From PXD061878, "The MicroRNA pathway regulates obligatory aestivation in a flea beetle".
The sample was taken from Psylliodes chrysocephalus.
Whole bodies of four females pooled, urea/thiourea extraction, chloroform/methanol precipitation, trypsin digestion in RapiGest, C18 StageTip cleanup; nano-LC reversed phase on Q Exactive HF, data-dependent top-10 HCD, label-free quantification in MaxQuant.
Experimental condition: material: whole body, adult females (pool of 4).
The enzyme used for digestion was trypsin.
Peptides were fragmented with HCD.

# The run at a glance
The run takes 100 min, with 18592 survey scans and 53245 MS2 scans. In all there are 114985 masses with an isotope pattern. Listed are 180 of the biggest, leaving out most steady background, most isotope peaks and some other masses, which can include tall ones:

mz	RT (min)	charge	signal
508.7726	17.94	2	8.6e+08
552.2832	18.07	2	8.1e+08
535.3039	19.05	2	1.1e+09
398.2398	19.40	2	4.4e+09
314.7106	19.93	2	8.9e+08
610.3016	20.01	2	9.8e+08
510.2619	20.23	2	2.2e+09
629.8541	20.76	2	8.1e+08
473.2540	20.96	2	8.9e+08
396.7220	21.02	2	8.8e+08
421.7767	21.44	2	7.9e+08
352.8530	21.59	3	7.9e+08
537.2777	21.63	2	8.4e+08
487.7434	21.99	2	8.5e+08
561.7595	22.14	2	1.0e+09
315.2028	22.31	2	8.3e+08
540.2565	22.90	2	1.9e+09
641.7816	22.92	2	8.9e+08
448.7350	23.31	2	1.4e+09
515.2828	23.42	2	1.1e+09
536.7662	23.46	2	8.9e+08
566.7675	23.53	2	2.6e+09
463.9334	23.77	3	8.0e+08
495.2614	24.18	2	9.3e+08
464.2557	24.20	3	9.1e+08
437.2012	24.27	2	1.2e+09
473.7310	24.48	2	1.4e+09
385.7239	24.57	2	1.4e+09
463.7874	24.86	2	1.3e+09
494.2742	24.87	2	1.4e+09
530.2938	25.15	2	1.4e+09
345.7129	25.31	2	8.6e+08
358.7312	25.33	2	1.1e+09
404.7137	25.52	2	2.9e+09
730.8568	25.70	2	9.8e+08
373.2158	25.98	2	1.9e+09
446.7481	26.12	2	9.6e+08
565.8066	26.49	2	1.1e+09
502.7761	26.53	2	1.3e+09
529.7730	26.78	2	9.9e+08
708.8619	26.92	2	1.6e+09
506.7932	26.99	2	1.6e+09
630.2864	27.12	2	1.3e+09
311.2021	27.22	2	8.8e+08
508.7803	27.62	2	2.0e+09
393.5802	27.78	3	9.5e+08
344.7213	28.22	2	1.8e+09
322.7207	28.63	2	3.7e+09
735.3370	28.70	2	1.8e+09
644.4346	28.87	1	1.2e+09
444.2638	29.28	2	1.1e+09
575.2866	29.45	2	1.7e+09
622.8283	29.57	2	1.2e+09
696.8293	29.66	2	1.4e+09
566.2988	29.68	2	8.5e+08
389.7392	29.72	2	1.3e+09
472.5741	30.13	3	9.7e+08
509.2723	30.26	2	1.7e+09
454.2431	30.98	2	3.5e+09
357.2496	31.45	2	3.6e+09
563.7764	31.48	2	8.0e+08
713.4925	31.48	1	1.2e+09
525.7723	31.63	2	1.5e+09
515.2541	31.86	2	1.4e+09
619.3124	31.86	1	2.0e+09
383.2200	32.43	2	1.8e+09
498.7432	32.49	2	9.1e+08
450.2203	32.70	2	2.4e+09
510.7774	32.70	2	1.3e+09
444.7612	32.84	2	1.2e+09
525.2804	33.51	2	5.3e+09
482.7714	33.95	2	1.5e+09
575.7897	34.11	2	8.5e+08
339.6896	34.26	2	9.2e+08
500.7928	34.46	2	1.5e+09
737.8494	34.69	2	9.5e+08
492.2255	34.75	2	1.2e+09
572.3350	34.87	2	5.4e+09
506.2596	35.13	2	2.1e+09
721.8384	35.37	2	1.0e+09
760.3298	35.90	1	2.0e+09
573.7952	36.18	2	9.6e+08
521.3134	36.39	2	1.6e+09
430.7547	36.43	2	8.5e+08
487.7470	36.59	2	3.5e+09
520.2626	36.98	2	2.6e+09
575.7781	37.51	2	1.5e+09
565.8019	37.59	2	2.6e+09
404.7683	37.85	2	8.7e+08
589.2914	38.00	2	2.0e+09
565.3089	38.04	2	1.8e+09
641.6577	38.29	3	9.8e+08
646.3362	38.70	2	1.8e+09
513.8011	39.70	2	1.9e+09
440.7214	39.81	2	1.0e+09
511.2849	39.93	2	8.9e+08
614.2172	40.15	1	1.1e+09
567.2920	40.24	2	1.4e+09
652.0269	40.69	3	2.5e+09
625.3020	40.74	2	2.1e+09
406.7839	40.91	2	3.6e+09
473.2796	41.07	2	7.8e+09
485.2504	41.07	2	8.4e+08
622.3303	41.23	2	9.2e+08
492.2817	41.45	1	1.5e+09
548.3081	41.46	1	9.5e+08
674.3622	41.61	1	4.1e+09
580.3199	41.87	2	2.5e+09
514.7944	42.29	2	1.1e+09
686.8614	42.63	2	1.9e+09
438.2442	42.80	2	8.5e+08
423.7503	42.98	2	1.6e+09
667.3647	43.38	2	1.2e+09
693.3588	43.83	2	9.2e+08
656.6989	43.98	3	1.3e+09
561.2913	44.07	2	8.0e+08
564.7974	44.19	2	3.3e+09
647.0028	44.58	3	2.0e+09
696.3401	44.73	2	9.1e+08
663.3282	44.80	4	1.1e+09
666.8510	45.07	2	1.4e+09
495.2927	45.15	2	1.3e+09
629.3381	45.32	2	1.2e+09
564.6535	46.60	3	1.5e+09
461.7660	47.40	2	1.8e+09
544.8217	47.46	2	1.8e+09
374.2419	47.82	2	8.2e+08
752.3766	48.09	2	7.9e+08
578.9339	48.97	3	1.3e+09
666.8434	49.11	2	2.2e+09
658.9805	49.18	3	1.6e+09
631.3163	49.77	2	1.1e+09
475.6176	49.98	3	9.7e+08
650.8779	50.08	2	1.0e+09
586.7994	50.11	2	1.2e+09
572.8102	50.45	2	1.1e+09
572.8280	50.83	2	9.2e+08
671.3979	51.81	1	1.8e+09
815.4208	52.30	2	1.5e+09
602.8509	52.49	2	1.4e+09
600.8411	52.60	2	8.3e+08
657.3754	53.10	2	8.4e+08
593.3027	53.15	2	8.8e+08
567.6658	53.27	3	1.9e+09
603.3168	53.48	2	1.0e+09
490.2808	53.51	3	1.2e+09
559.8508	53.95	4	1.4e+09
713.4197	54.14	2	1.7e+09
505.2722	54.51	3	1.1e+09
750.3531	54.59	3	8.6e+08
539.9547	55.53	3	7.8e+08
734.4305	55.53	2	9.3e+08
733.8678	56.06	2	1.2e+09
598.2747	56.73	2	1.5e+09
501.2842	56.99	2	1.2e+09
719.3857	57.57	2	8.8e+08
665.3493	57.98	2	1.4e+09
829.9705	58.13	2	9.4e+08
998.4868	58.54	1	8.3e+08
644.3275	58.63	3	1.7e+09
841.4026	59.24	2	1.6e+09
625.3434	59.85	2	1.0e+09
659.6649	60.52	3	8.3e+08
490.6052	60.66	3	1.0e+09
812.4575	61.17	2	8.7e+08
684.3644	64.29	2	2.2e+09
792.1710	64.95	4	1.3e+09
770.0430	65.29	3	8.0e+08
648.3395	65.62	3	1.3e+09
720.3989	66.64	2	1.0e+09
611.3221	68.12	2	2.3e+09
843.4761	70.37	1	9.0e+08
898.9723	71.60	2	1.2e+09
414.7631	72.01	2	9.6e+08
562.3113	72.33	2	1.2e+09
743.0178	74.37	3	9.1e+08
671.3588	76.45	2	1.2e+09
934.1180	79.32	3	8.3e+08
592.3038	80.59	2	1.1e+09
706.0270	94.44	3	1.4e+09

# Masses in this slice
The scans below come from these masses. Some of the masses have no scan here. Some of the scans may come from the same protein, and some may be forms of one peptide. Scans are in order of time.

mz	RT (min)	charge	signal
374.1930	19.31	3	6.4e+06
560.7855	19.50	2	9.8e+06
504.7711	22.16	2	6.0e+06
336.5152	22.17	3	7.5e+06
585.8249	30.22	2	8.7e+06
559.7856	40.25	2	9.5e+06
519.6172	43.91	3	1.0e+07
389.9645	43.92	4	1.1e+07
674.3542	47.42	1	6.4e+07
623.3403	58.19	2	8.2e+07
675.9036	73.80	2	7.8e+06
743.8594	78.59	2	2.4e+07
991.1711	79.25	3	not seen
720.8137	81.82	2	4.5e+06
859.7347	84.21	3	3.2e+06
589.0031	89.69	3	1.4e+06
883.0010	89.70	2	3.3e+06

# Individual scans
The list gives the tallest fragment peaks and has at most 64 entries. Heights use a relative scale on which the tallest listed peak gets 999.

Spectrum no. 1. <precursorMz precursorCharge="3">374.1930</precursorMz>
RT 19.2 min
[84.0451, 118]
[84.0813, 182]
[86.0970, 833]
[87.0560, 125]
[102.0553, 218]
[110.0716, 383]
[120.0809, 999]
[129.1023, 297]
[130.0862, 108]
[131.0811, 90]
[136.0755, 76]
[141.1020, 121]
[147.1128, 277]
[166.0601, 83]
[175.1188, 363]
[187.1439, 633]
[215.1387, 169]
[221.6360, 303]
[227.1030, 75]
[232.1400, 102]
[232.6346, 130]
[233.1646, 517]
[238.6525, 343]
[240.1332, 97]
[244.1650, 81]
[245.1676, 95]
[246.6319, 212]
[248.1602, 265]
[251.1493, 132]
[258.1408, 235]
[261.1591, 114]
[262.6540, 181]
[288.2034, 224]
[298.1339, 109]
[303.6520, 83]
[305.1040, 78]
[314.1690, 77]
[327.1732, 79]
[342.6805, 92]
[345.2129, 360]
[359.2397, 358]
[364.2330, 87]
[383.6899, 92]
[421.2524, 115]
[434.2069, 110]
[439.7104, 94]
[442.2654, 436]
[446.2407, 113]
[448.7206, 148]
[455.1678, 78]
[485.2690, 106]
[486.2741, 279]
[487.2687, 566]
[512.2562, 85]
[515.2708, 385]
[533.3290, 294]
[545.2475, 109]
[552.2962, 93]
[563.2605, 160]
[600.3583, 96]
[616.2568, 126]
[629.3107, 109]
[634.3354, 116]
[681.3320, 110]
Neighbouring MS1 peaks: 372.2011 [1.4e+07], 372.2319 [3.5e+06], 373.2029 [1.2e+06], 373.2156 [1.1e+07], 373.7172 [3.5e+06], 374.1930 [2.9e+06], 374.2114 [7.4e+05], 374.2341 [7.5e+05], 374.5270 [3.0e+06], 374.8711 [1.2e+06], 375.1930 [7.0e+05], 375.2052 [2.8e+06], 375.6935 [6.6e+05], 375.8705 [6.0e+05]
Sequence: PASVHNPWGR
Posterior probability: 98%
Fragment ions:
[84.0451, 118] ?
[84.0813, 182] ?
[86.0970, 833] ?
[87.0560, 125] imm(N)
[102.0553, 218] ?
[110.0716, 383] imm(H)
[120.0809, 999] ?
[129.1023, 297] ?
[130.0862, 108] ?
[131.0811, 90] ?
[136.0755, 76] ?
[141.1020, 121] a2+
[147.1128, 277] ?
[166.0601, 83] ?
[175.1188, 363] y1+
[187.1439, 633] ?
[215.1387, 169] ?
[221.6360, 303] ?
[227.1030, 75] ?
[232.1400, 102] y2+
[232.6346, 130] ?
[233.1646, 517] ?
[238.6525, 343] ?
[240.1332, 97] ?
[244.1650, 81] ?
[245.1676, 95] ?
[246.6319, 212] b5++
[248.1602, 265] ?
[251.1493, 132] ?
[258.1408, 235] y4++
[261.1591, 114] ?
[262.6540, 181] ?
[288.2034, 224] ?
[298.1339, 109] ?
[303.6520, 83] b6++
[305.1040, 78] ?
[314.1690, 77] ?
[327.1732, 79] ?
[342.6805, 92] ?
[345.2129, 360] ?
[359.2397, 358] ?
[364.2330, 87] ?
[383.6899, 92] y6++
[421.2524, 115] ?
[434.2069, 110] ?
[439.7104, 94] ?
[442.2654, 436] ?
[446.2407, 113] ?
[448.7206, 148] ?
[455.1678, 78] ?
[485.2690, 106] ?
[486.2741, 279] ?
[487.2687, 566] ?
[512.2562, 85] y9++
[515.2708, 385] y4+
[533.3290, 294] ?
[545.2475, 109] ?
[552.2962, 93] ?
[563.2605, 160] ?
[600.3583, 96] ?
[616.2568, 126] ?
[629.3107, 109] y5+
[634.3354, 116] ?
[681.3320, 110] ?

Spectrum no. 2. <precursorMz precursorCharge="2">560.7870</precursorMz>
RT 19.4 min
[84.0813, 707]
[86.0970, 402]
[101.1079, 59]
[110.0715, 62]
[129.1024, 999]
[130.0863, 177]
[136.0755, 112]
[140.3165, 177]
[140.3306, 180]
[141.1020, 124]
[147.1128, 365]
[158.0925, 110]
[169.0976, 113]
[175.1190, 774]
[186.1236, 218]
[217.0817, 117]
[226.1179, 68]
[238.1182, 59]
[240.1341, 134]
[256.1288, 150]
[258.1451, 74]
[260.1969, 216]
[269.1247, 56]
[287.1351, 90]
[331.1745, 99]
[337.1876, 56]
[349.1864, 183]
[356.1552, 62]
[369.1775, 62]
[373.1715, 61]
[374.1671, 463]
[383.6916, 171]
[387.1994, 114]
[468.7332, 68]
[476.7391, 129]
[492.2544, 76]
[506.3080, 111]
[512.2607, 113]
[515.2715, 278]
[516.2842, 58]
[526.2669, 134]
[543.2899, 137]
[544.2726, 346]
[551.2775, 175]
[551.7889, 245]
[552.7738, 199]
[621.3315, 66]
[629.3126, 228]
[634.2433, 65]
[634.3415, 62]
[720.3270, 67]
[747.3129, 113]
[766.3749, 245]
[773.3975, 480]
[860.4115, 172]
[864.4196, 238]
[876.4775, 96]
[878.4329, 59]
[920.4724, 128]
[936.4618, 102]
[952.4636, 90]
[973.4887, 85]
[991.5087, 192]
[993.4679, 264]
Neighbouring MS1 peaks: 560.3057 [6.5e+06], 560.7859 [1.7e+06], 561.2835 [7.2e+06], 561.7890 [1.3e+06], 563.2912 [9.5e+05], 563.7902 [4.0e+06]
Same neutral mass as scan 1, in a different charge state and at about the same time. Recurring here: scan 1's y1+, y4+, y5+, y6++ and y9++.
Sequence: PASVHNPWGR
Posterior probability: 99%
Fragment ions:
[84.0813, 707] ?
[86.0970, 402] ?
[101.1079, 59] ?
[110.0715, 62] imm(H)
[129.1024, 999] ?
[130.0863, 177] ?
[136.0755, 112] ?
[140.3165, 177] ?
[140.3306, 180] ?
[141.1020, 124] a2+
[147.1128, 365] ?
[158.0925, 110] y1-NH3+
[169.0976, 113] b2+
[175.1190, 774] y1+
[186.1236, 218] ?
[217.0817, 117] ?
[226.1179, 68] ?
[238.1182, 59] b3-H2O+
[240.1341, 134] int(ASV-H2O)
[256.1288, 150] b3+
[258.1451, 74] int(ASV)
[260.1969, 216] ?
[269.1247, 56] ?
[287.1351, 90] ?
[331.1745, 99] ?
[337.1876, 56] b4-H2O+
[349.1864, 183] ?
[356.1552, 62] ?
[369.1775, 62] ?
[373.1715, 61] ?
[374.1671, 463] ?
[383.6916, 171] y6++
[387.1994, 114] ?
[468.7332, 68] ?
[476.7391, 129] y8++
[492.2544, 76] b5+
[506.3080, 111] ?
[512.2607, 113] y9++
[515.2715, 278] y4+
[516.2842, 58] ?
[526.2669, 134] ?
[543.2899, 137] ?
[544.2726, 346] ?
[551.2775, 175] ?
[551.7889, 245] parent-H2O++
[552.7738, 199] ?
[621.3315, 66] ?
[629.3126, 228] y5+
[634.2433, 65] ?
[634.3415, 62] ?
[720.3270, 67] ?
[747.3129, 113] ?
[766.3749, 245] y6+
[773.3975, 480] ?
[860.4115, 172] ?
[864.4196, 238] ?
[876.4775, 96] ?
[878.4329, 59] ?
[920.4724, 128] ?
[936.4618, 102] ?
[952.4636, 90] y8+
[973.4887, 85] ?
[991.5087, 192] ?
[993.4679, 264] ?

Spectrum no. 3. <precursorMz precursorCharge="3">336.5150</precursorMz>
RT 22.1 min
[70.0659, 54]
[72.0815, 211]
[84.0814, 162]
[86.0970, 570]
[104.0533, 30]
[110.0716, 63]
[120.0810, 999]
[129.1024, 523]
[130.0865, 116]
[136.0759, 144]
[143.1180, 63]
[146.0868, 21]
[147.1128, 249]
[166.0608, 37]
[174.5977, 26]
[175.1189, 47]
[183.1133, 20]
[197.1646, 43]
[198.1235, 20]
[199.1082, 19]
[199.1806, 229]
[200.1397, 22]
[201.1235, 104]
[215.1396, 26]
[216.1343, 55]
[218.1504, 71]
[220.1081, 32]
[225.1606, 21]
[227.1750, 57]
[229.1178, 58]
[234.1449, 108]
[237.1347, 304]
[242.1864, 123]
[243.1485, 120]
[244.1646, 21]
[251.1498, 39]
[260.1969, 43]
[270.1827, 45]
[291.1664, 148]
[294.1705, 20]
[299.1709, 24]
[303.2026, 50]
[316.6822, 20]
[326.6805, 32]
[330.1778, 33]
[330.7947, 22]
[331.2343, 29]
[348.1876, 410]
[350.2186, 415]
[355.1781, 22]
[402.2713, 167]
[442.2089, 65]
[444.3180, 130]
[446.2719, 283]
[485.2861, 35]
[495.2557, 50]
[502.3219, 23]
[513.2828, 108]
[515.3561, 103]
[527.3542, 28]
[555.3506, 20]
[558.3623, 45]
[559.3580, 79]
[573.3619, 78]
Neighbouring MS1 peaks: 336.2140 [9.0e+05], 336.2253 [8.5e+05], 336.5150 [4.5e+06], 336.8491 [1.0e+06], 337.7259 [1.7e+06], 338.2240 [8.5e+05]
Sequence: VHIYFGGSK
Posterior probability: 99%
Fragment ions:
[70.0659, 54] ?
[72.0815, 211] imm(V)
[84.0814, 162] imm(K-NH3)
[86.0970, 570] imm(L/I)
[104.0533, 30] ?
[110.0716, 63] imm(H)
[120.0810, 999] imm(F)
[129.1024, 523] y1-H2O+
[130.0865, 116] y1-NH3+
[136.0759, 144] imm(Y)
[143.1180, 63] ?
[146.0868, 21] y3++
[147.1128, 249] y1+
[166.0608, 37] ?
[174.5977, 26] y4++
[175.1189, 47] ?
[183.1133, 20] ?
[197.1646, 43] ?
[198.1235, 20] ?
[199.1082, 19] ?
[199.1806, 229] ?
[200.1397, 22] ?
[201.1235, 104] ?
[215.1396, 26] ?
[216.1343, 55] y2-H2O+
[218.1504, 71] ?
[220.1081, 32] ?
[225.1606, 21] ?
[227.1750, 57] ?
[229.1178, 58] ?
[234.1449, 108] y2+
[237.1347, 304] b2+
[242.1864, 123] ?
[243.1485, 120] ?
[244.1646, 21] ?
[251.1498, 39] int(HI)
[260.1969, 43] ?
[270.1827, 45] ?
[291.1664, 148] y3+
[294.1705, 20] ?
[299.1709, 24] ?
[303.2026, 50] ?
[316.6822, 20] ?
[326.6805, 32] ?
[330.1778, 33] y4-H2O+
[330.7947, 22] ?
[331.2343, 29] ?
[348.1876, 410] y4+
[350.2186, 415] b3+
[355.1781, 22] ?
[402.2713, 167] ?
[442.2089, 65] ?
[444.3180, 130] ?
[446.2719, 283] ?
[485.2861, 35] a4+
[495.2557, 50] y5+
[502.3219, 23] ?
[513.2828, 108] b4+
[515.3561, 103] ?
[527.3542, 28] ?
[555.3506, 20] ?
[558.3623, 45] ?
[559.3580, 79] ?
[573.3619, 78] ?

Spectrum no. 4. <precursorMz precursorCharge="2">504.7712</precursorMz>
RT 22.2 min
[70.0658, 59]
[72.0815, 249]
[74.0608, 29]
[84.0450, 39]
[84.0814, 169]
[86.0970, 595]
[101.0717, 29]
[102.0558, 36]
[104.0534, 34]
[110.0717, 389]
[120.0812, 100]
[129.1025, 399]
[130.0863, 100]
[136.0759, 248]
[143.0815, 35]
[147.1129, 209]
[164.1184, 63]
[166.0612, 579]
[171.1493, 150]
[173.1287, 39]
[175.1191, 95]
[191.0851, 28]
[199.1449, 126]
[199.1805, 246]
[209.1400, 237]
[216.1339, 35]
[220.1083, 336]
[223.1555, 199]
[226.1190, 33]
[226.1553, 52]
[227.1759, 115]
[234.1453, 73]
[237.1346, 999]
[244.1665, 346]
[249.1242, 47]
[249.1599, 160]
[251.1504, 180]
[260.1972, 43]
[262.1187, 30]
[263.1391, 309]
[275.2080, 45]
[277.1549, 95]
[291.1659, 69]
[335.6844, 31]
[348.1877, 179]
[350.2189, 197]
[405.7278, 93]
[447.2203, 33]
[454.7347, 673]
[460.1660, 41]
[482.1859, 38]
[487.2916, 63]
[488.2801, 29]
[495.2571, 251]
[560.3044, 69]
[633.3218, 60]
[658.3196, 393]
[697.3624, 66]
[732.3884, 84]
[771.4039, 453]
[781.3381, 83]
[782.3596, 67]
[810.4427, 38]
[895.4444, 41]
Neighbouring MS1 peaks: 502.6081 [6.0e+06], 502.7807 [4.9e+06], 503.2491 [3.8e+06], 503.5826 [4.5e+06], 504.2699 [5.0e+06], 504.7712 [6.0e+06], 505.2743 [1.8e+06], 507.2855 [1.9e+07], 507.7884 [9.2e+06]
Sequence: VHIYFGGSK as its M+1 isotope
Posterior probability: 99%
Fragment ions:
[70.0658, 59] ?
[72.0815, 249] imm(V)
[74.0608, 29] ?
[84.0450, 39] ?
[84.0814, 169] imm(K-NH3)
[86.0970, 595] imm(L/I)
[101.0717, 29] ?
[102.0558, 36] ?
[104.0534, 34] ?
[110.0717, 389] imm(H)
[120.0812, 100] imm(F)
[129.1025, 399] y1-H2O+
[130.0863, 100] y1-NH3+
[136.0759, 248] imm(Y)
[143.0815, 35] ?
[147.1129, 209] y1+
[164.1184, 63] ?
[166.0612, 579] ?
[171.1493, 150] ?
[173.1287, 39] ?
[175.1191, 95] ?
[191.0851, 28] ?
[199.1449, 126] ?
[199.1805, 246] ?
[209.1400, 237] a2+
[216.1339, 35] y2-H2O+
[220.1083, 336] ?
[223.1555, 199] int(HI-CO)
[226.1190, 33] ?
[226.1553, 52] ?
[227.1759, 115] ?
[234.1453, 73] y2+
[237.1346, 999] b2+
[244.1665, 346] ?
[249.1242, 47] ?
[249.1599, 160] int(IY-CO)
[251.1504, 180] int(HI)
[260.1972, 43] ?
[262.1187, 30] int(FGG)
[263.1391, 309] ?
[275.2080, 45] ?
[277.1549, 95] int(IY)
[291.1659, 69] y3+
[335.6844, 31] ?
[348.1877, 179] y4+
[350.2189, 197] b3+
[405.7278, 93] ?
[447.2203, 33] ?
[454.7347, 673] y8++
[460.1660, 41] ?
[482.1859, 38] ?
[487.2916, 63] ?
[488.2801, 29] ?
[495.2571, 251] y5+
[560.3044, 69] ?
[633.3218, 60] ?
[658.3196, 393] y6+
[697.3624, 66] ?
[732.3884, 84] ?
[771.4039, 453] y7+
[781.3381, 83] ?
[782.3596, 67] ?
[810.4427, 38] ?
[895.4444, 41] ?

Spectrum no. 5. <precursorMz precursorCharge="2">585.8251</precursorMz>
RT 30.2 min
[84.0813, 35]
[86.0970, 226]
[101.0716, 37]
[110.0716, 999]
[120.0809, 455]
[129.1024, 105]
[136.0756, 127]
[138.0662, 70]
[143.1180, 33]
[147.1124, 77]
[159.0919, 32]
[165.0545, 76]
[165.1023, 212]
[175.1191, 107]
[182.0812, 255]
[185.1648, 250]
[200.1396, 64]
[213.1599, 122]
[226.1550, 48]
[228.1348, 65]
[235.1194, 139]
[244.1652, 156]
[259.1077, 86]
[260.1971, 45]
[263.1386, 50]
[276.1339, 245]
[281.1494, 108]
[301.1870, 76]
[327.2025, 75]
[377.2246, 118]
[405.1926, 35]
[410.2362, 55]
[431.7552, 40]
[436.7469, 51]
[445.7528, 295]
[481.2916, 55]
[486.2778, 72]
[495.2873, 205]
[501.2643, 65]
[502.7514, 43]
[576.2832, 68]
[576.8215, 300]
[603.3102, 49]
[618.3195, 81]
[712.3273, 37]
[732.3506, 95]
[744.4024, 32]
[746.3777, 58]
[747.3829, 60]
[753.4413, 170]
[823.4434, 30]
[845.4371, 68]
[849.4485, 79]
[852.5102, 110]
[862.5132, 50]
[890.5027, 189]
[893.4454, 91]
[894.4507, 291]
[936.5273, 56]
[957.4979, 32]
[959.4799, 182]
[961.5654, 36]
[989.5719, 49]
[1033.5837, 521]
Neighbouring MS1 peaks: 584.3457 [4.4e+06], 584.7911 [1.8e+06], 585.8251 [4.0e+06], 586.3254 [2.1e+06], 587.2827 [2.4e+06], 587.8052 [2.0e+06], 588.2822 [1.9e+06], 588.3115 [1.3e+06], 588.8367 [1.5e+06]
Sequence: HPIRPFAAVY
Posterior probability: 99%
Fragment ions:
[84.0813, 35] ?
[86.0970, 226] imm(L/I)
[101.0716, 37] ?
[110.0716, 999] imm(H)
[120.0809, 455] imm(F)
[129.1024, 105] ?
[136.0756, 127] imm(Y)
[138.0662, 70] ?
[143.1180, 33] ?
[147.1124, 77] ?
[159.0919, 32] ?
[165.0545, 76] ?
[165.1023, 212] ?
[175.1191, 107] ?
[182.0812, 255] y1+
[185.1648, 250] ?
[200.1396, 64] ?
[213.1599, 122] ?
[226.1550, 48] ?
[228.1348, 65] ?
[235.1194, 139] b2+
[244.1652, 156] ?
[259.1077, 86] ?
[260.1971, 45] ?
[263.1386, 50] y2-H2O+
[276.1339, 245] ?
[281.1494, 108] y2+
[301.1870, 76] b5++
[327.2025, 75] ?
[377.2246, 118] ?
[405.1926, 35] ?
[410.2362, 55] b7++
[431.7552, 40] ?
[436.7469, 51] b8-H2O++
[445.7528, 295] b8++
[481.2916, 55] ?
[486.2778, 72] b9-H2O++
[495.2873, 205] b9++
[501.2643, 65] ?
[502.7514, 43] ?
[576.2832, 68] ?
[576.8215, 300] parent-H2O++
[603.3102, 49] ?
[618.3195, 81] ?
[712.3273, 37] ?
[732.3506, 95] ?
[744.4024, 32] ?
[746.3777, 58] ?
[747.3829, 60] ?
[753.4413, 170] ?
[823.4434, 30] y7+
[845.4371, 68] ?
[849.4485, 79] ?
[852.5102, 110] ?
[862.5132, 50] ?
[890.5027, 189] b8+
[893.4454, 91] ?
[894.4507, 291] ?
[936.5273, 56] y8+
[957.4979, 32] ?
[959.4799, 182] ?
[961.5654, 36] ?
[989.5719, 49] b9+
[1033.5837, 521] y9+

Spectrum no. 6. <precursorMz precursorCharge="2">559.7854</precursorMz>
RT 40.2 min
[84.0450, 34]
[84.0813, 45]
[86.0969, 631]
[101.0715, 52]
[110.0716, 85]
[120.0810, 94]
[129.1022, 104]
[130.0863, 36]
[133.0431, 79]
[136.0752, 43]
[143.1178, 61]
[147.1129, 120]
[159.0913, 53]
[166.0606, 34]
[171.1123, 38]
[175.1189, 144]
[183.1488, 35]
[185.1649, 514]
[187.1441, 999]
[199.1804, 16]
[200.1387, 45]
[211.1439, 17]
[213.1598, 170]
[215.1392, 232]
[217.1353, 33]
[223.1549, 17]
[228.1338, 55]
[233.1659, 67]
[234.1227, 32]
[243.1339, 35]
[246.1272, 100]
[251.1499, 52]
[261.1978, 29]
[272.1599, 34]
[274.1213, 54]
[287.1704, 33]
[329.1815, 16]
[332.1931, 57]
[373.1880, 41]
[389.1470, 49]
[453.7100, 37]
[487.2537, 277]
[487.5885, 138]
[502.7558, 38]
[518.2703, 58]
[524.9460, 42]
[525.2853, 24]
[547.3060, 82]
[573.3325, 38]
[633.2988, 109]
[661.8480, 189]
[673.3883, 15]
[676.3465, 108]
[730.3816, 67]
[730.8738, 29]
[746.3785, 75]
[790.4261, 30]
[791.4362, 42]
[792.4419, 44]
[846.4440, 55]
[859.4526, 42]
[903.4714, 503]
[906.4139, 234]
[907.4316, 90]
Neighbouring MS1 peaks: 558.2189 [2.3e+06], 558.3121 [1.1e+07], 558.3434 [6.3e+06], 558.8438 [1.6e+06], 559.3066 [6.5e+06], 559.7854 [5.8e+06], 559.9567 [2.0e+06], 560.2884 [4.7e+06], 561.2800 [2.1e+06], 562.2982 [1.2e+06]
Sequence: VIC(cam)IDWNAK
Posterior probability: 99%
Fragment ions:
[84.0450, 34] ?
[84.0813, 45] imm(K-NH3)
[86.0969, 631] imm(L/I)
[101.0715, 52] ?
[110.0716, 85] ?
[120.0810, 94] ?
[129.1022, 104] y1-H2O+
[130.0863, 36] y1-NH3+
[133.0431, 79] imm(C(cam))
[136.0752, 43] ?
[143.1178, 61] ?
[147.1129, 120] y1+
[159.0913, 53] imm(W)
[166.0606, 34] ?
[171.1123, 38] ?
[175.1189, 144] ?
[183.1488, 35] ?
[185.1649, 514] a2+
[187.1441, 999] ?
[199.1804, 16] ?
[200.1387, 45] y2-H2O+
[211.1439, 17] ?
[213.1598, 170] b2+
[215.1392, 232] ?
[217.1353, 33] ?
[223.1549, 17] ?
[228.1338, 55] ?
[233.1659, 67] ?
[234.1227, 32] ?
[243.1339, 35] ?
[246.1272, 100] ?
[251.1499, 52] ?
[261.1978, 29] ?
[272.1599, 34] ?
[274.1213, 54] ?
[287.1704, 33] ?
[329.1815, 16] ?
[332.1931, 57] y3+
[373.1880, 41] b3+
[389.1470, 49] int(C(cam)ID)
[453.7100, 37] y7++
[487.2537, 277] ?
[487.5885, 138] ?
[502.7558, 38] ?
[518.2703, 58] y4+
[524.9460, 42] ?
[525.2853, 24] ?
[547.3060, 82] ?
[573.3325, 38] ?
[633.2988, 109] y5+
[661.8480, 189] ?
[673.3883, 15] ?
[676.3465, 108] ?
[730.3816, 67] ?
[730.8738, 29] ?
[746.3785, 75] y6+
[790.4261, 30] ?
[791.4362, 42] ?
[792.4419, 44] ?
[846.4440, 55] ?
[859.4526, 42] ?
[903.4714, 503] ?
[906.4139, 234] y7+
[907.4316, 90] ?
Likely also present: TLGGLEMQIR, 2+, precursor 559.31. Ions: 175.1189 [y1+] | 215.1392 [b2+] | 272.1599 [b3+] | 329.1815 [b4+] | 547.3060 [y4+] | 676.3465 [y5+] | 846.4440 [y7+] | 903.4714 [y8+]

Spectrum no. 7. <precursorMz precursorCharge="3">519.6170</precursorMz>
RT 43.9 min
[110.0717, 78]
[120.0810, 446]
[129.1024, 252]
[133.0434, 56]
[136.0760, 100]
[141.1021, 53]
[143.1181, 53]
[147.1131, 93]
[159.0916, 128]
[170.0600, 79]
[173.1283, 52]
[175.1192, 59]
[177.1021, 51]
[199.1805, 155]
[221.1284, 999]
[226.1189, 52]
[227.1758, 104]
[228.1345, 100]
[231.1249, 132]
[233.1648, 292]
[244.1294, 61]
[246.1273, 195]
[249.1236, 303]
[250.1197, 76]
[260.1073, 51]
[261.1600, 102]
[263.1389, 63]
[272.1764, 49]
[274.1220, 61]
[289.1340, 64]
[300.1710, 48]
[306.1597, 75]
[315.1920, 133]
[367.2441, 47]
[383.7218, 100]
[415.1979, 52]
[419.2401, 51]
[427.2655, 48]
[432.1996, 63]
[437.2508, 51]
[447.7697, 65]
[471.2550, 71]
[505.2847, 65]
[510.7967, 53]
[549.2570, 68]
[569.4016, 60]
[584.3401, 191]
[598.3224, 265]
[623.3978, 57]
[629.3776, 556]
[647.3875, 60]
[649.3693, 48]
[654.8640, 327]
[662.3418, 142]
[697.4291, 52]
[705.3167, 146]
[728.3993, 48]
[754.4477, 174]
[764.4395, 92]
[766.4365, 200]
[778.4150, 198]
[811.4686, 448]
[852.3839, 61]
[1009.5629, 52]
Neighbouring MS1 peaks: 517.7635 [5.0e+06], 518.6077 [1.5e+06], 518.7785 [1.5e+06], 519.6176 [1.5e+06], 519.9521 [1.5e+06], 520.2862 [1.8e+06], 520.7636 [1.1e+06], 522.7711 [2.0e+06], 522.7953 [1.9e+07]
Sequence: TFLWDKHPIRPF
Posterior probability: 99%
Fragment ions:
[110.0717, 78] imm(H)
[120.0810, 446] imm(F)
[129.1024, 252] ?
[133.0434, 56] ?
[136.0760, 100] ?
[141.1021, 53] ?
[143.1181, 53] ?
[147.1131, 93] ?
[159.0916, 128] imm(W)
[170.0600, 79] ?
[173.1283, 52] ?
[175.1192, 59] ?
[177.1021, 51] ?
[199.1805, 155] ?
[221.1284, 999] a2+
[226.1189, 52] ?
[227.1758, 104] ?
[228.1345, 100] ?
[231.1249, 132] ?
[233.1648, 292] int(FL-CO)
[244.1294, 61] int(DK)
[246.1273, 195] ?
[249.1236, 303] b2+
[250.1197, 76] ?
[260.1073, 51] ?
[261.1600, 102] int(FL)
[263.1389, 63] y2+
[272.1764, 49] int(LW-CO)
[274.1220, 61] ?
[289.1340, 64] ?
[300.1710, 48] int(LW)
[306.1597, 75] ?
[315.1920, 133] y5++
[367.2441, 47] int(PIR)
[383.7218, 100] y6++
[415.1979, 52] int(LWD)
[419.2401, 51] y3+
[427.2655, 48] ?
[432.1996, 63] ?
[437.2508, 51] ?
[447.7697, 65] y7++
[471.2550, 71] ?
[505.2847, 65] y8++
[510.7967, 53] ?
[549.2570, 68] ?
[569.4016, 60] ?
[584.3401, 191] ?
[598.3224, 265] y9++
[623.3978, 57] ?
[629.3776, 556] y5+
[647.3875, 60] ?
[649.3693, 48] ?
[654.8640, 327] y10++
[662.3418, 142] ?
[697.4291, 52] ?
[705.3167, 146] ?
[728.3993, 48] y11++
[754.4477, 174] ?
[764.4395, 92] ?
[766.4365, 200] y6+
[778.4150, 198] ?
[811.4686, 448] ?
[852.3839, 61] ?
[1009.5629, 52] y8+

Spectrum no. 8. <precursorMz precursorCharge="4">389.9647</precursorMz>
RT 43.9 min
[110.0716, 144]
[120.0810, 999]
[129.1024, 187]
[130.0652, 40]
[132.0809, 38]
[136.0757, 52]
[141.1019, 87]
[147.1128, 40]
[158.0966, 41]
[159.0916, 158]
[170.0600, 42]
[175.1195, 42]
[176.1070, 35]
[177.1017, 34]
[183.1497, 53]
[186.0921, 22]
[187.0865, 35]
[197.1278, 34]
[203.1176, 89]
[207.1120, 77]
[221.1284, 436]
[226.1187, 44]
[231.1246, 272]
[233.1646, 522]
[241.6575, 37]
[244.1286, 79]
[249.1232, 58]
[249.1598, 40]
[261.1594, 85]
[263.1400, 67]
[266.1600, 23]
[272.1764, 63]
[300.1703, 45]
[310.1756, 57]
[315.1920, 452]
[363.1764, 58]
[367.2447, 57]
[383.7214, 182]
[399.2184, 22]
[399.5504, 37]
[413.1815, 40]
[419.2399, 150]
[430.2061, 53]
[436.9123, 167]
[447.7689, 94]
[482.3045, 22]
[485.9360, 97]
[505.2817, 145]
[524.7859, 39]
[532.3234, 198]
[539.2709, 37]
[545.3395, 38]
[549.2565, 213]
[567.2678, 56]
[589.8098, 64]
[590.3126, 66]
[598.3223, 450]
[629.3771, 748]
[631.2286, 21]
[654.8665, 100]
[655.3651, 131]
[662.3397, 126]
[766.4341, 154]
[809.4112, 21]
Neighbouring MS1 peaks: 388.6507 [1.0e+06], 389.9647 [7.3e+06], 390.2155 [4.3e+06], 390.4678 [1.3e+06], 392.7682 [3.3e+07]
Same neutral mass as scan 7, in a different charge state and at about the same time. The peaks in common include scan 7's y5+, y5++, y6+, y6++, y7++, y8++, y9++ and y10++.
Sequence: TFLWDKHPIRPF
Posterior probability: 99%
Fragment ions:
[110.0716, 144] imm(H)
[120.0810, 999] imm(F)
[129.1024, 187] ?
[130.0652, 40] ?
[132.0809, 38] ?
[136.0757, 52] ?
[141.1019, 87] ?
[147.1128, 40] ?
[158.0966, 41] ?
[159.0916, 158] imm(W)
[170.0600, 42] ?
[175.1195, 42] ?
[176.1070, 35] ?
[177.1017, 34] ?
[183.1497, 53] ?
[186.0921, 22] ?
[187.0865, 35] ?
[197.1278, 34] ?
[203.1176, 89] ?
[207.1120, 77] ?
[221.1284, 436] a2+
[226.1187, 44] ?
[231.1246, 272] ?
[233.1646, 522] int(FL-CO)
[241.6575, 37] ?
[244.1286, 79] int(DK)
[249.1232, 58] b2+
[249.1598, 40] ?
[261.1594, 85] int(FL)
[263.1400, 67] y2+
[266.1600, 23] int(KH)
[272.1764, 63] int(LW-CO)
[300.1703, 45] int(LW)
[310.1756, 57] ?
[315.1920, 452] y5++
[363.1764, 58] ?
[367.2447, 57] int(PIR)
[383.7214, 182] y6++
[399.2184, 22] y9+++
[399.5504, 37] ?
[413.1815, 40] ?
[419.2399, 150] y3+
[430.2061, 53] int(WDK)
[436.9123, 167] y10+++
[447.7689, 94] y7++
[482.3045, 22] ?
[485.9360, 97] y11+++
[505.2817, 145] y8++
[524.7859, 39] ?
[532.3234, 198] y4+
[539.2709, 37] ?
[545.3395, 38] ?
[549.2565, 213] ?
[567.2678, 56] int(WDKH)
[589.8098, 64] y9-NH3++
[590.3126, 66] y9-NH3++ isotope
[598.3223, 450] y9++
[629.3771, 748] y5+
[631.2286, 21] ?
[654.8665, 100] y10++
[655.3651, 131] y10++ isotope
[662.3397, 126] ?
[766.4341, 154] y6+
[809.4112, 21] ?

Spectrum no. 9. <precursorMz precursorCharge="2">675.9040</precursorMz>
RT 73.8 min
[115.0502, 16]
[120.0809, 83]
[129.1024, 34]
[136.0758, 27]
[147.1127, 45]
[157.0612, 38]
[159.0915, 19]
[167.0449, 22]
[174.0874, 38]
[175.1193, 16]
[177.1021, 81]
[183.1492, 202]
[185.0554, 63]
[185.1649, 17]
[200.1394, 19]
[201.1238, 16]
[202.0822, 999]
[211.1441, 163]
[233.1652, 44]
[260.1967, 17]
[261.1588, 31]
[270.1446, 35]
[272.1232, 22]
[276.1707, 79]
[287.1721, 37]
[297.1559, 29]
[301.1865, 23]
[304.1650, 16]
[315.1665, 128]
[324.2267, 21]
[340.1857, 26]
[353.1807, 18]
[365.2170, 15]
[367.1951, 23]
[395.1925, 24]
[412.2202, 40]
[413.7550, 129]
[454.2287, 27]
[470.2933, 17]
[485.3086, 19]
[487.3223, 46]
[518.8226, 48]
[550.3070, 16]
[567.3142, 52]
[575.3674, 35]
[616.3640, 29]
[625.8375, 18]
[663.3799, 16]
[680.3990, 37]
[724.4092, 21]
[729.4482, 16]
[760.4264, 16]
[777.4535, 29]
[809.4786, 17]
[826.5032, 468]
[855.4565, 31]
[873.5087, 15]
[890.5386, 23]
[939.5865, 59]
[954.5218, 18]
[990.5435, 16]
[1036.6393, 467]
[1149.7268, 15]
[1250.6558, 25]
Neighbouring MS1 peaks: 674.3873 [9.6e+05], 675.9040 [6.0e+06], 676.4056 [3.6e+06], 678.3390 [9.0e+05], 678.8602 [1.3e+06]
Sequence: SNLPLPLENLLK
Posterior probability: 99%
Fragment ions:
[115.0502, 16] ?
[120.0809, 83] ?
[129.1024, 34] y1-H2O+
[136.0758, 27] ?
[147.1127, 45] y1+
[157.0612, 38] ?
[159.0915, 19] ?
[167.0449, 22] ?
[174.0874, 38] a2+
[175.1193, 16] ?
[177.1021, 81] ?
[183.1492, 202] int(LP-CO)
[185.0554, 63] b2-NH3+
[185.1649, 17] ?
[200.1394, 19] ?
[201.1238, 16] ?
[202.0822, 999] b2+
[211.1441, 163] int(LP)
[233.1652, 44] ?
[260.1967, 17] y2+
[261.1588, 31] ?
[270.1446, 35] ?
[272.1232, 22] ?
[276.1707, 79] ?
[287.1721, 37] a3+
[297.1559, 29] b3-H2O+
[301.1865, 23] ?
[304.1650, 16] ?
[315.1665, 128] b3+
[324.2267, 21] int(LPL)
[340.1857, 26] int(PLE)
[353.1807, 18] ?
[365.2170, 15] ?
[367.1951, 23] ?
[395.1925, 24] b4-NH3+
[412.2202, 40] b4+
[413.7550, 129] y7++
[454.2287, 27] int(PLEN)
[470.2933, 17] y8++
[485.3086, 19] ?
[487.3223, 46] y4+
[518.8226, 48] y9++
[550.3070, 16] ?
[567.3142, 52] int(PLENL)
[575.3674, 35] y10++
[616.3640, 29] y5+
[625.8375, 18] ?
[663.3799, 16] ?
[680.3990, 37] int(PLENLL)
[724.4092, 21] ?
[729.4482, 16] y6+
[760.4264, 16] ?
[777.4535, 29] ?
[809.4786, 17] y7-NH3+
[826.5032, 468] y7+
[855.4565, 31] ?
[873.5087, 15] ?
[890.5386, 23] ?
[939.5865, 59] y8+
[954.5218, 18] ?
[990.5435, 16] ?
[1036.6393, 467] y9+
[1149.7268, 15] y10+
[1250.6558, 25] ?

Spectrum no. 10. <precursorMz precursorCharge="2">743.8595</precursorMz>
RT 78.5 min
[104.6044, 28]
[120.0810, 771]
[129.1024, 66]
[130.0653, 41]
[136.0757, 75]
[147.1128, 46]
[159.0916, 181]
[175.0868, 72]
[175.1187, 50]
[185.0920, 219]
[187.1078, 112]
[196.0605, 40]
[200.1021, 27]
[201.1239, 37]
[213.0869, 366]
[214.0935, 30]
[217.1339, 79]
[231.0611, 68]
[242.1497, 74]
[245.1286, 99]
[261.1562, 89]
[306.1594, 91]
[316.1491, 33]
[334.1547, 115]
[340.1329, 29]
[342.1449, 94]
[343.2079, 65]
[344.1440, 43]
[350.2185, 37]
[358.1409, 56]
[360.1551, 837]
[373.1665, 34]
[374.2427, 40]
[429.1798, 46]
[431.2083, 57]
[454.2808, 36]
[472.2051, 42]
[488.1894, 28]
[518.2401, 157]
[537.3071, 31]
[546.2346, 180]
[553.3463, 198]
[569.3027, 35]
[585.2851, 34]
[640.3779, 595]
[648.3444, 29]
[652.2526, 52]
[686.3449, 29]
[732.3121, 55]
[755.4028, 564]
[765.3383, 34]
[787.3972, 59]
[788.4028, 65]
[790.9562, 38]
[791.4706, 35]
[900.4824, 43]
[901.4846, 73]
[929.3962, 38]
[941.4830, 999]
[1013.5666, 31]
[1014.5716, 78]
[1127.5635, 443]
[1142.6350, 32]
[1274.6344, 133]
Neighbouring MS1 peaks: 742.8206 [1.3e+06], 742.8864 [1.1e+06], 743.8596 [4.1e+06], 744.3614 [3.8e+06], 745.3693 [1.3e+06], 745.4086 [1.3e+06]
Sequence: DPFWWDSPLRPA
Posterior probability: 99%
Fragment ions:
[104.6044, 28] ?
[120.0810, 771] imm(F)
[129.1024, 66] ?
[130.0653, 41] ?
[136.0757, 75] ?
[147.1128, 46] ?
[159.0916, 181] imm(W)
[175.0868, 72] ?
[175.1187, 50] ?
[185.0920, 219] a2+
[187.1078, 112] y2+
[196.0605, 40] ?
[200.1021, 27] ?
[201.1239, 37] ?
[213.0869, 366] b2+
[214.0935, 30] ?
[217.1339, 79] int(PF-CO)
[231.0611, 68] ?
[242.1497, 74] ?
[245.1286, 99] int(PF)
[261.1562, 89] ?
[306.1594, 91] int(FW-CO)
[316.1491, 33] ?
[334.1547, 115] int(FW)
[340.1329, 29] ?
[342.1449, 94] b3-H2O+
[343.2079, 65] y3+
[344.1440, 43] ?
[350.2185, 37] ?
[358.1409, 56] ?
[360.1551, 837] b3+
[373.1665, 34] int(WW)
[374.2427, 40] ?
[429.1798, 46] ?
[431.2083, 57] int(PFW)
[454.2808, 36] int(SPLR)
[472.2051, 42] ?
[488.1894, 28] int(WWD)
[518.2401, 157] a4+
[537.3071, 31] ?
[546.2346, 180] b4+
[553.3463, 198] y5+
[569.3027, 35] ?
[585.2851, 34] ?
[640.3779, 595] y6+
[648.3444, 29] ?
[652.2526, 52] ?
[686.3449, 29] y11++
[732.3121, 55] b5+
[755.4028, 564] y7+
[765.3383, 34] ?
[787.3972, 59] ?
[788.4028, 65] ?
[790.9562, 38] ?
[791.4706, 35] ?
[900.4824, 43] ?
[901.4846, 73] ?
[929.3962, 38] ?
[941.4830, 999] y8+
[1013.5666, 31] ?
[1014.5716, 78] ?
[1127.5635, 443] y9+
[1142.6350, 32] ?
[1274.6344, 133] y10+

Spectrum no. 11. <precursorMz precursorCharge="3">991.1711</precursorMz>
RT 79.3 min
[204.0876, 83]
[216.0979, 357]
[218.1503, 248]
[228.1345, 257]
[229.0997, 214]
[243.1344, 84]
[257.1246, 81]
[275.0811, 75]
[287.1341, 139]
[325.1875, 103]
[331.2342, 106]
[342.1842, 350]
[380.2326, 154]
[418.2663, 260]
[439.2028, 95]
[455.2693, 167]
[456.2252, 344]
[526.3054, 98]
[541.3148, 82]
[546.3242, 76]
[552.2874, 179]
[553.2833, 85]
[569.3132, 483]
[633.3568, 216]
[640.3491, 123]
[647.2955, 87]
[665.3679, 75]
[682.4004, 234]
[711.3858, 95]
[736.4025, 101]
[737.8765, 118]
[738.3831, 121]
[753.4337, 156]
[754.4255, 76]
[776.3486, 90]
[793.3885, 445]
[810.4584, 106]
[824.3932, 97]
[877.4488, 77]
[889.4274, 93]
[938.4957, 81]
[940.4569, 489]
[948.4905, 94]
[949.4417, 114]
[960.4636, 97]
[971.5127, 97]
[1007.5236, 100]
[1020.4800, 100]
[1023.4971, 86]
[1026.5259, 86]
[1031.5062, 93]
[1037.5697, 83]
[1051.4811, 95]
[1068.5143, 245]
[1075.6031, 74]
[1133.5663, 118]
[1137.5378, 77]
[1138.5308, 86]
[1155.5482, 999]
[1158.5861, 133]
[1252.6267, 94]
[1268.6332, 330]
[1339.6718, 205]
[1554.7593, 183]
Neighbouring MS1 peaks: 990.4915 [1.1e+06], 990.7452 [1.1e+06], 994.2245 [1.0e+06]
Sequence: LNPMIIAGQVNTYSQAISQFC(cam)SQSLAK as its M+2 isotope
Posterior probability: 98%
Fragment ions:
[204.0876, 83] ?
[216.0979, 357] int(NT)
[218.1503, 248] y2+
[228.1345, 257] b2+
[229.0997, 214] int(PM)
[243.1344, 84] ?
[257.1246, 81] int(AGQ)
[275.0811, 75] ?
[287.1341, 139] int(SQA)
[325.1875, 103] b3+
[331.2342, 106] y3+
[342.1842, 350] int(PMI)
[380.2326, 154] ?
[418.2663, 260] y4+
[439.2028, 95] b4-NH3+
[455.2693, 167] int(PMII)
[456.2252, 344] b4+
[526.3054, 98] int(PMIIA)
[541.3148, 82] a5+
[546.3242, 76] y5+
[552.2874, 179] b5-NH3+
[553.2833, 85] ?
[569.3132, 483] b5+
[633.3568, 216] y6+
[640.3491, 123] ?
[647.2955, 87] ?
[665.3679, 75] b6-NH3+
[682.4004, 234] b6+
[711.3858, 95] ?
[736.4025, 101] b7-NH3+
[737.8765, 118] ?
[738.3831, 121] ?
[753.4337, 156] b7+
[754.4255, 76] ?
[776.3486, 90] ?
[793.3885, 445] y7+
[810.4584, 106] b8+
[824.3932, 97] ?
[877.4488, 77] ?
[889.4274, 93] ?
[938.4957, 81] ?
[940.4569, 489] y8+
[948.4905, 94] ?
[949.4417, 114] ?
[960.4636, 97] ?
[971.5127, 97] ?
[1007.5236, 100] ?
[1020.4800, 100] ?
[1023.4971, 86] ?
[1026.5259, 86] ?
[1031.5062, 93] ?
[1037.5697, 83] ?
[1051.4811, 95] y9-NH3+
[1068.5143, 245] y9+
[1075.6031, 74] ?
[1133.5663, 118] ?
[1137.5378, 77] y10-H2O+
[1138.5308, 86] y10-NH3+
[1155.5482, 999] y10+
[1158.5861, 133] ?
[1252.6267, 94] ?
[1268.6332, 330] y11+
[1339.6718, 205] y12+
[1554.7593, 183] y14+

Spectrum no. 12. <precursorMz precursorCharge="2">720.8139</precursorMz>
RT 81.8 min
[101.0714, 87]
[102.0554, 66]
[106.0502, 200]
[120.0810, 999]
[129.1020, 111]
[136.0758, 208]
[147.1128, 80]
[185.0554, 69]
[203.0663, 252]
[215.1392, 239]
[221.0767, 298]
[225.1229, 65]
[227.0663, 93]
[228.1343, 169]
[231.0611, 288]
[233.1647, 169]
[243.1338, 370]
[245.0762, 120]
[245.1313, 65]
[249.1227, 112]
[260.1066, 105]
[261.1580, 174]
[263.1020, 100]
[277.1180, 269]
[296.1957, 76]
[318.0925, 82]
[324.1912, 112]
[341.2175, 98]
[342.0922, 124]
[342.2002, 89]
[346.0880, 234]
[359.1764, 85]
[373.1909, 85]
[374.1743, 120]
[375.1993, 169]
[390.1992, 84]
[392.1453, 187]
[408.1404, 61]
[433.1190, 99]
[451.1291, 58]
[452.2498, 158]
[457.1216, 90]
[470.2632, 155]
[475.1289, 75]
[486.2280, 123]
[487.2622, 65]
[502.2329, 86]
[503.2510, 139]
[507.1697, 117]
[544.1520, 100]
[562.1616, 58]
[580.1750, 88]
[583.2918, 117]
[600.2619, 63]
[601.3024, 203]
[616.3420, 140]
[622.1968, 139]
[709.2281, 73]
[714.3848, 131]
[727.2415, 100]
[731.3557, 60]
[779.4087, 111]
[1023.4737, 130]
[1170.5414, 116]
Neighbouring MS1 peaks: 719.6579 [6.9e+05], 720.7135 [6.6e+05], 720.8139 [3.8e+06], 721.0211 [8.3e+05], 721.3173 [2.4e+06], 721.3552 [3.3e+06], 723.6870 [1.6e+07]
Sequence: ELVQMLFEDDDS
Posterior probability: 99%
Fragment ions:
[101.0714, 87] imm(Q)
[102.0554, 66] a1+
[106.0502, 200] y1+
[120.0810, 999] imm(F)
[129.1020, 111] ?
[136.0758, 208] ?
[147.1128, 80] ?
[185.0554, 69] ?
[203.0663, 252] y2-H2O+
[215.1392, 239] a2+
[221.0767, 298] y2+
[225.1229, 65] b2-H2O+
[227.0663, 93] int(ED-H2O)
[228.1343, 169] int(VQ)
[231.0611, 288] int(DD)
[233.1647, 169] int(LF-CO)
[243.1338, 370] b2+
[245.0762, 120] int(ED)
[245.1313, 65] int(ML)
[249.1227, 112] int(FE-CO)
[260.1066, 105] int(QM)
[261.1580, 174] int(LF)
[263.1020, 100] ?
[277.1180, 269] int(FE)
[296.1957, 76] ?
[318.0925, 82] y3-H2O+
[324.1912, 112] b3-H2O+
[341.2175, 98] int(LVQ)
[342.0922, 124] ?
[342.2002, 89] b3+
[346.0880, 234] int(DDD)
[359.1764, 85] int(VQM)
[373.1909, 85] int(QML)
[374.1743, 120] ?
[375.1993, 169] ?
[390.1992, 84] int(LFE)
[392.1453, 187] int(FED)
[408.1404, 61] ?
[433.1190, 99] y4-H2O+
[451.1291, 58] y4+
[452.2498, 158] b4-H2O+
[457.1216, 90] ?
[470.2632, 155] b4+
[475.1289, 75] int(EDDD)
[486.2280, 123] ?
[487.2622, 65] ?
[502.2329, 86] ?
[503.2510, 139] ?
[507.1697, 117] int(FEDD)
[544.1520, 100] ?
[562.1616, 58] y5-H2O+
[580.1750, 88] y5+
[583.2918, 117] b5-H2O+
[600.2619, 63] ?
[601.3024, 203] b5+
[616.3420, 140] ?
[622.1968, 139] ?
[709.2281, 73] y6-H2O+
[714.3848, 131] b6+
[727.2415, 100] y6+
[731.3557, 60] ?
[779.4087, 111] ?
[1023.4737, 130] ?
[1170.5414, 116] ?

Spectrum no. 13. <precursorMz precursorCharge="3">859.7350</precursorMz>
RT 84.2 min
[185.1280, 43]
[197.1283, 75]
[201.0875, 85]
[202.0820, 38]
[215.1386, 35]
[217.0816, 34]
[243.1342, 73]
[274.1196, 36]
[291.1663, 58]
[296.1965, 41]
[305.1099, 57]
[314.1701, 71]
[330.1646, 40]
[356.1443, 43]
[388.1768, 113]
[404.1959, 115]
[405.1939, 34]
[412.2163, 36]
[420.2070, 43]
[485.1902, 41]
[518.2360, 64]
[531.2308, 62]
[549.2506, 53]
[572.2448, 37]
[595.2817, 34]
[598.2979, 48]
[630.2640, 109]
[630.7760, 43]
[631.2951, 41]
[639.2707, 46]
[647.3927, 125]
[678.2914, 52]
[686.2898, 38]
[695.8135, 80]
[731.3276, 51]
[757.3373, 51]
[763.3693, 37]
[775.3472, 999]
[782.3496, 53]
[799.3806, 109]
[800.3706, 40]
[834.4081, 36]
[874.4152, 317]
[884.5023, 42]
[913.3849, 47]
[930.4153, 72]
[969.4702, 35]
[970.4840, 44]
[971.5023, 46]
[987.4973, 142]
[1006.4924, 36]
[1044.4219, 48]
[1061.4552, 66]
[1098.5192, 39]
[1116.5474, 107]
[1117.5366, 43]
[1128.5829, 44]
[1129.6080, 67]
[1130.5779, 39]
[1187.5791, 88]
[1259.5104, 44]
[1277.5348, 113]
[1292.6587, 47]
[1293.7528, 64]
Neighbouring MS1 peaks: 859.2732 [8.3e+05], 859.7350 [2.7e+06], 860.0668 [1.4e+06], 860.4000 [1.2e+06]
Sequence: NSPLC(cam)NIMMSELAELVPEEEGSK
Posterior probability: 99%
Fragment ions:
[185.1280, 43] int(LA)
[197.1283, 75] int(VP)
[201.0875, 85] int(AE)
[202.0820, 38] b2+
[215.1386, 35] int(EL-CO)
[217.0816, 34] int(SE)
[243.1342, 73] int(EL)
[274.1196, 36] int(LC(cam))
[291.1663, 58] y3+
[296.1965, 41] ?
[305.1099, 57] ?
[314.1701, 71] int(ELA)
[330.1646, 40] int(SEL)
[356.1443, 43] int(PEE)
[388.1768, 113] y7++
[404.1959, 115] ?
[405.1939, 34] ?
[412.2163, 36] b4+
[420.2070, 43] y4+
[485.1902, 41] int(PEEE)
[518.2360, 64] ?
[531.2308, 62] ?
[549.2506, 53] y5+
[572.2448, 37] b5+
[595.2817, 34] ?
[598.2979, 48] int(PLC(cam)NI)
[630.2640, 109] ?
[630.7760, 43] ?
[631.2951, 41] ?
[639.2707, 46] ?
[647.3927, 125] ?
[678.2914, 52] y6+
[686.2898, 38] b6+
[695.8135, 80] ?
[731.3276, 51] ?
[757.3373, 51] y7-H2O+
[763.3693, 37] ?
[775.3472, 999] y7+
[782.3496, 53] b7-NH3+
[799.3806, 109] b7+
[800.3706, 40] ?
[834.4081, 36] ?
[874.4152, 317] y8+
[884.5023, 42] ?
[913.3849, 47] b8-NH3+
[930.4153, 72] b8+
[969.4702, 35] ?
[970.4840, 44] ?
[971.5023, 46] ?
[987.4973, 142] y9+
[1006.4924, 36] ?
[1044.4219, 48] b9-NH3+
[1061.4552, 66] b9+
[1098.5192, 39] y10-H2O+
[1116.5474, 107] y10+
[1117.5366, 43] ?
[1128.5829, 44] ?
[1129.6080, 67] ?
[1130.5779, 39] ?
[1187.5791, 88] y11+
[1259.5104, 44] b11-H2O+
[1277.5348, 113] b11+
[1292.6587, 47] ?
[1293.7528, 64] ?

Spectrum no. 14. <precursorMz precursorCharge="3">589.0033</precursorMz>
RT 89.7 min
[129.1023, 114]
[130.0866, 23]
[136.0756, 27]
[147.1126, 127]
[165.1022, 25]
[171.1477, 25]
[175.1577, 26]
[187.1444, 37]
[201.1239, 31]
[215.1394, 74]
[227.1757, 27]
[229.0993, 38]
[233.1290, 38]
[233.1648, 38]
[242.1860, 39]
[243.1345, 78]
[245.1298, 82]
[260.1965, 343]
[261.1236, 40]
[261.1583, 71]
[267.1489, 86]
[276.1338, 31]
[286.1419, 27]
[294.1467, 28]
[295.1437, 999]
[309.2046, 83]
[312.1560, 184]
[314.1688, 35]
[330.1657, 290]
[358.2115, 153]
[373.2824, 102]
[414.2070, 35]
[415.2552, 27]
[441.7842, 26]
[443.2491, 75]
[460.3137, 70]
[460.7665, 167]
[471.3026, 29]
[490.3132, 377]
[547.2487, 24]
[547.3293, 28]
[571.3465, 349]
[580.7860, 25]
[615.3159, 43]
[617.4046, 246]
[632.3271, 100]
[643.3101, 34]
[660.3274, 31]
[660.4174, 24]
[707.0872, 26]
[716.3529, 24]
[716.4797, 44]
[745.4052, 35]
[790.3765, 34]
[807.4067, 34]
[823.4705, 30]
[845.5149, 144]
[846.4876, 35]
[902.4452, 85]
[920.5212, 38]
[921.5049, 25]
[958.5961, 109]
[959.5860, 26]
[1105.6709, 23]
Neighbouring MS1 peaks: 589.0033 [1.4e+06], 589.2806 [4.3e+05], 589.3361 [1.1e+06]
Sequence: VGFENLFIEVPFLIK
Posterior probability: 99%
Fragment ions:
[129.1023, 114] a2+
[130.0866, 23] y1-NH3+
[136.0756, 27] ?
[147.1126, 127] y1+
[165.1022, 25] ?
[171.1477, 25] ?
[175.1577, 26] ?
[187.1444, 37] y3++
[201.1239, 31] ?
[215.1394, 74] ?
[227.1757, 27] ?
[229.0993, 38] ?
[233.1290, 38] ?
[233.1648, 38] ?
[242.1860, 39] y2-H2O+
[243.1345, 78] ?
[245.1298, 82] ?
[260.1965, 343] y2+
[261.1236, 40] ?
[261.1583, 71] ?
[267.1489, 86] ?
[276.1338, 31] ?
[286.1419, 27] ?
[294.1467, 28] ?
[295.1437, 999] ?
[309.2046, 83] y5++
[312.1560, 184] ?
[314.1688, 35] ?
[330.1657, 290] ?
[358.2115, 153] int(PFL)
[373.2824, 102] y3+
[414.2070, 35] ?
[415.2552, 27] ?
[441.7842, 26] ?
[443.2491, 75] ?
[460.3137, 70] ?
[460.7665, 167] ?
[471.3026, 29] ?
[490.3132, 377] ?
[547.2487, 24] b5+
[547.3293, 28] ?
[571.3465, 349] ?
[580.7860, 25] ?
[615.3159, 43] ?
[617.4046, 246] y5+
[632.3271, 100] ?
[643.3101, 34] b6-NH3+
[660.3274, 31] b6+
[660.4174, 24] ?
[707.0872, 26] ?
[716.3529, 24] ?
[716.4797, 44] y6+
[745.4052, 35] ?
[790.3765, 34] b7-NH3+
[807.4067, 34] b7+
[823.4705, 30] ?
[845.5149, 144] y7+
[846.4876, 35] ?
[902.4452, 85] ?
[920.5212, 38] ?
[921.5049, 25] ?
[958.5961, 109] y8+
[959.5860, 26] ?
[1105.6709, 23] y9+

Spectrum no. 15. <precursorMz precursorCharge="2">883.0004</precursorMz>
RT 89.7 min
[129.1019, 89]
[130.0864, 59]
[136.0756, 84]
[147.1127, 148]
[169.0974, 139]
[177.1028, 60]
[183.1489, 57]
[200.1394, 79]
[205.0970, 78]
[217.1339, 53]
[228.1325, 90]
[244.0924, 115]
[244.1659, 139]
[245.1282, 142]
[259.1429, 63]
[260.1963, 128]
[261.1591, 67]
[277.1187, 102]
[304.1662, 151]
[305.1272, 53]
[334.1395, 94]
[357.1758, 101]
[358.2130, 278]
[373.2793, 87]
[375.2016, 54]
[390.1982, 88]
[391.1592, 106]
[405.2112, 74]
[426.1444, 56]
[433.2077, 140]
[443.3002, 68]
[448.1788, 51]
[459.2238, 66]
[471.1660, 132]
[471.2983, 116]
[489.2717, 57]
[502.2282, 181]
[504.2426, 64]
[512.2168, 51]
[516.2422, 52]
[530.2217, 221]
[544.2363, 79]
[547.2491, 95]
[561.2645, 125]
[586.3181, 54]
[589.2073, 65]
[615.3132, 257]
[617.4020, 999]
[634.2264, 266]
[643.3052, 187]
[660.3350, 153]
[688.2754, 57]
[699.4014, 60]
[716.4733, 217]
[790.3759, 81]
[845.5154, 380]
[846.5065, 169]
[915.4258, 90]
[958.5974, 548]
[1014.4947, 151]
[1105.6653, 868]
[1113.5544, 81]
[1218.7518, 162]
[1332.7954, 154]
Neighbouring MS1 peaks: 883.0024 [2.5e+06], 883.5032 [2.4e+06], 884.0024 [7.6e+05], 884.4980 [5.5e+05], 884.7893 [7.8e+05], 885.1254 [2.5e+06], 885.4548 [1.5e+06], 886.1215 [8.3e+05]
The same neutral mass as scan 14, in a different charge state and at about the same time. Recurring here: scan 14's y1+, y2+, y3+, y5+, y6+, y7+, y8+ and y9+.
Sequence: VGFENLFIEVPFLIK
Posterior probability: 99%
Fragment ions:
[129.1019, 89] a2+
[130.0864, 59] y1-NH3+
[136.0756, 84] ?
[147.1127, 148] y1+
[169.0974, 139] ?
[177.1028, 60] int(GF-CO)
[183.1489, 57] ?
[200.1394, 79] int(NL-CO)
[205.0970, 78] int(GF)
[217.1339, 53] int(PF-CO)
[228.1325, 90] int(NL)
[244.0924, 115] int(EN)
[244.1659, 139] ?
[245.1282, 142] int(PF)
[259.1429, 63] ?
[260.1963, 128] y2+
[261.1591, 67] int(LF)
[277.1187, 102] int(FE)
[304.1662, 151] b3+
[305.1272, 53] ?
[334.1395, 94] int(GFE)
[357.1758, 101] int(ENL)
[358.2130, 278] int(PFL)
[373.2793, 87] y3+
[375.2016, 54] int(NLF)
[390.1982, 88] ?
[391.1592, 106] int(FEN)
[405.2112, 74] a4+
[426.1444, 56] ?
[433.2077, 140] b4+
[443.3002, 68] ?
[448.1788, 51] ?
[459.2238, 66] ?
[471.1660, 132] ?
[471.2983, 116] int(PFLI)
[489.2717, 57] int(FIEV)
[502.2282, 181] ?
[504.2426, 64] int(FENL)
[512.2168, 51] ?
[516.2422, 52] ?
[530.2217, 221] b5-NH3+
[544.2363, 79] ?
[547.2491, 95] b5+
[561.2645, 125] ?
[586.3181, 54] ?
[589.2073, 65] ?
[615.3132, 257] ?
[617.4020, 999] y5+
[634.2264, 266] ?
[643.3052, 187] b6-NH3+
[660.3350, 153] b6+
[688.2754, 57] ?
[699.4014, 60] ?
[716.4733, 217] y6+
[790.3759, 81] b7-NH3+
[845.5154, 380] y7+
[846.5065, 169] ?
[915.4258, 90] ?
[958.5974, 548] y8+
[1014.4947, 151] ?
[1105.6653, 868] y9+
[1113.5544, 81] ?
[1218.7518, 162] y10+
[1332.7954, 154] y11+

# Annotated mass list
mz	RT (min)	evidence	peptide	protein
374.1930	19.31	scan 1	PASVHNPWGR	Myofilin (A0A9P0D7X3)
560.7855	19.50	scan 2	PASVHNPWGR	Myofilin (A0A9P0D7X3)
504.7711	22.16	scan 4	VHIYFGGSK as its M+1 isotope	Thioredoxin domain-containing protein 17 (A0A9P0CIR8)
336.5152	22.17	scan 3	VHIYFGGSK	Thioredoxin domain-containing protein 17 (A0A9P0CIR8)
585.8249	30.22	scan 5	HPIRPFAAVY	Myofilin (A0A9P0D7X3)
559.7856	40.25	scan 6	VIC(cam)IDWNAK	Mitochondrial import inner membrane translocase subunit TIM50 (A0A9P0GBG5)
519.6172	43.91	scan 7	TFLWDKHPIRPF	Myofilin (A0A9P0D7X3)
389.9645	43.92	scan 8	TFLWDKHPIRPF	Myofilin (A0A9P0D7X3)
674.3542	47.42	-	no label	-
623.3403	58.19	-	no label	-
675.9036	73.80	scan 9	SNLPLPLENLLK	Mitochondrial import inner membrane translocase subunit TIM50 (A0A9P0GBG5)
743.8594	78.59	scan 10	DPFWWDSPLRPA	Myofilin (A0A9P0D7X3)
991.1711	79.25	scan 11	LNPMIIAGQVNTYSQAISQFC(cam)SQSLAK as its M+2 isotope	Eukaryotic translation initiation factor 3 subunit H (A0A9P0GB65)
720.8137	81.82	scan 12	ELVQMLFEDDDS	Thioredoxin domain-containing protein 17 (A0A9P0CIR8)
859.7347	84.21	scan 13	NSPLC(cam)NIMMSELAELVPEEEGSK	Eukaryotic translation initiation factor 3 subunit H (A0A9P0GB65)
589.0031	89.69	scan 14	VGFENLFIEVPFLIK	Eukaryotic translation initiation factor 3 subunit H (A0A9P0GB65)
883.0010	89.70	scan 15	VGFENLFIEVPFLIK	Eukaryotic translation initiation factor 3 subunit H (A0A9P0GB65)

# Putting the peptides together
- Scans 1, 2, 5, 7, 8 and 10: 4 peptides of Myofilin (PSYICH_LOCUS15409, A0A9P0D7X3). These scans cover residues 263-282 and 298-313 of its 313 residues.
- Scans 3, 4 and 12: 2 peptides of Thioredoxin domain-containing protein 17 (PSYICH_LOCUS2497, A0A9P0CIR8). These scans cover residues 27-35 and 120-131 of its 131 residues.
- Scans 6 and 9: 2 peptides of Mitochondrial import inner membrane translocase subunit TIM50 (PSYICH_LOCUS4336, A0A9P0GBG5). These scans cover residues 54-65 and 271-279 of its 377 residues.
- Scans 11, 13, 14 and 15: 3 peptides of Eukaryotic translation initiation factor 3 subunit H (PSYICH_LOCUS9607, A0A9P0GB65). These scans cover residues 184-221 and 306-332 of its 349 residues.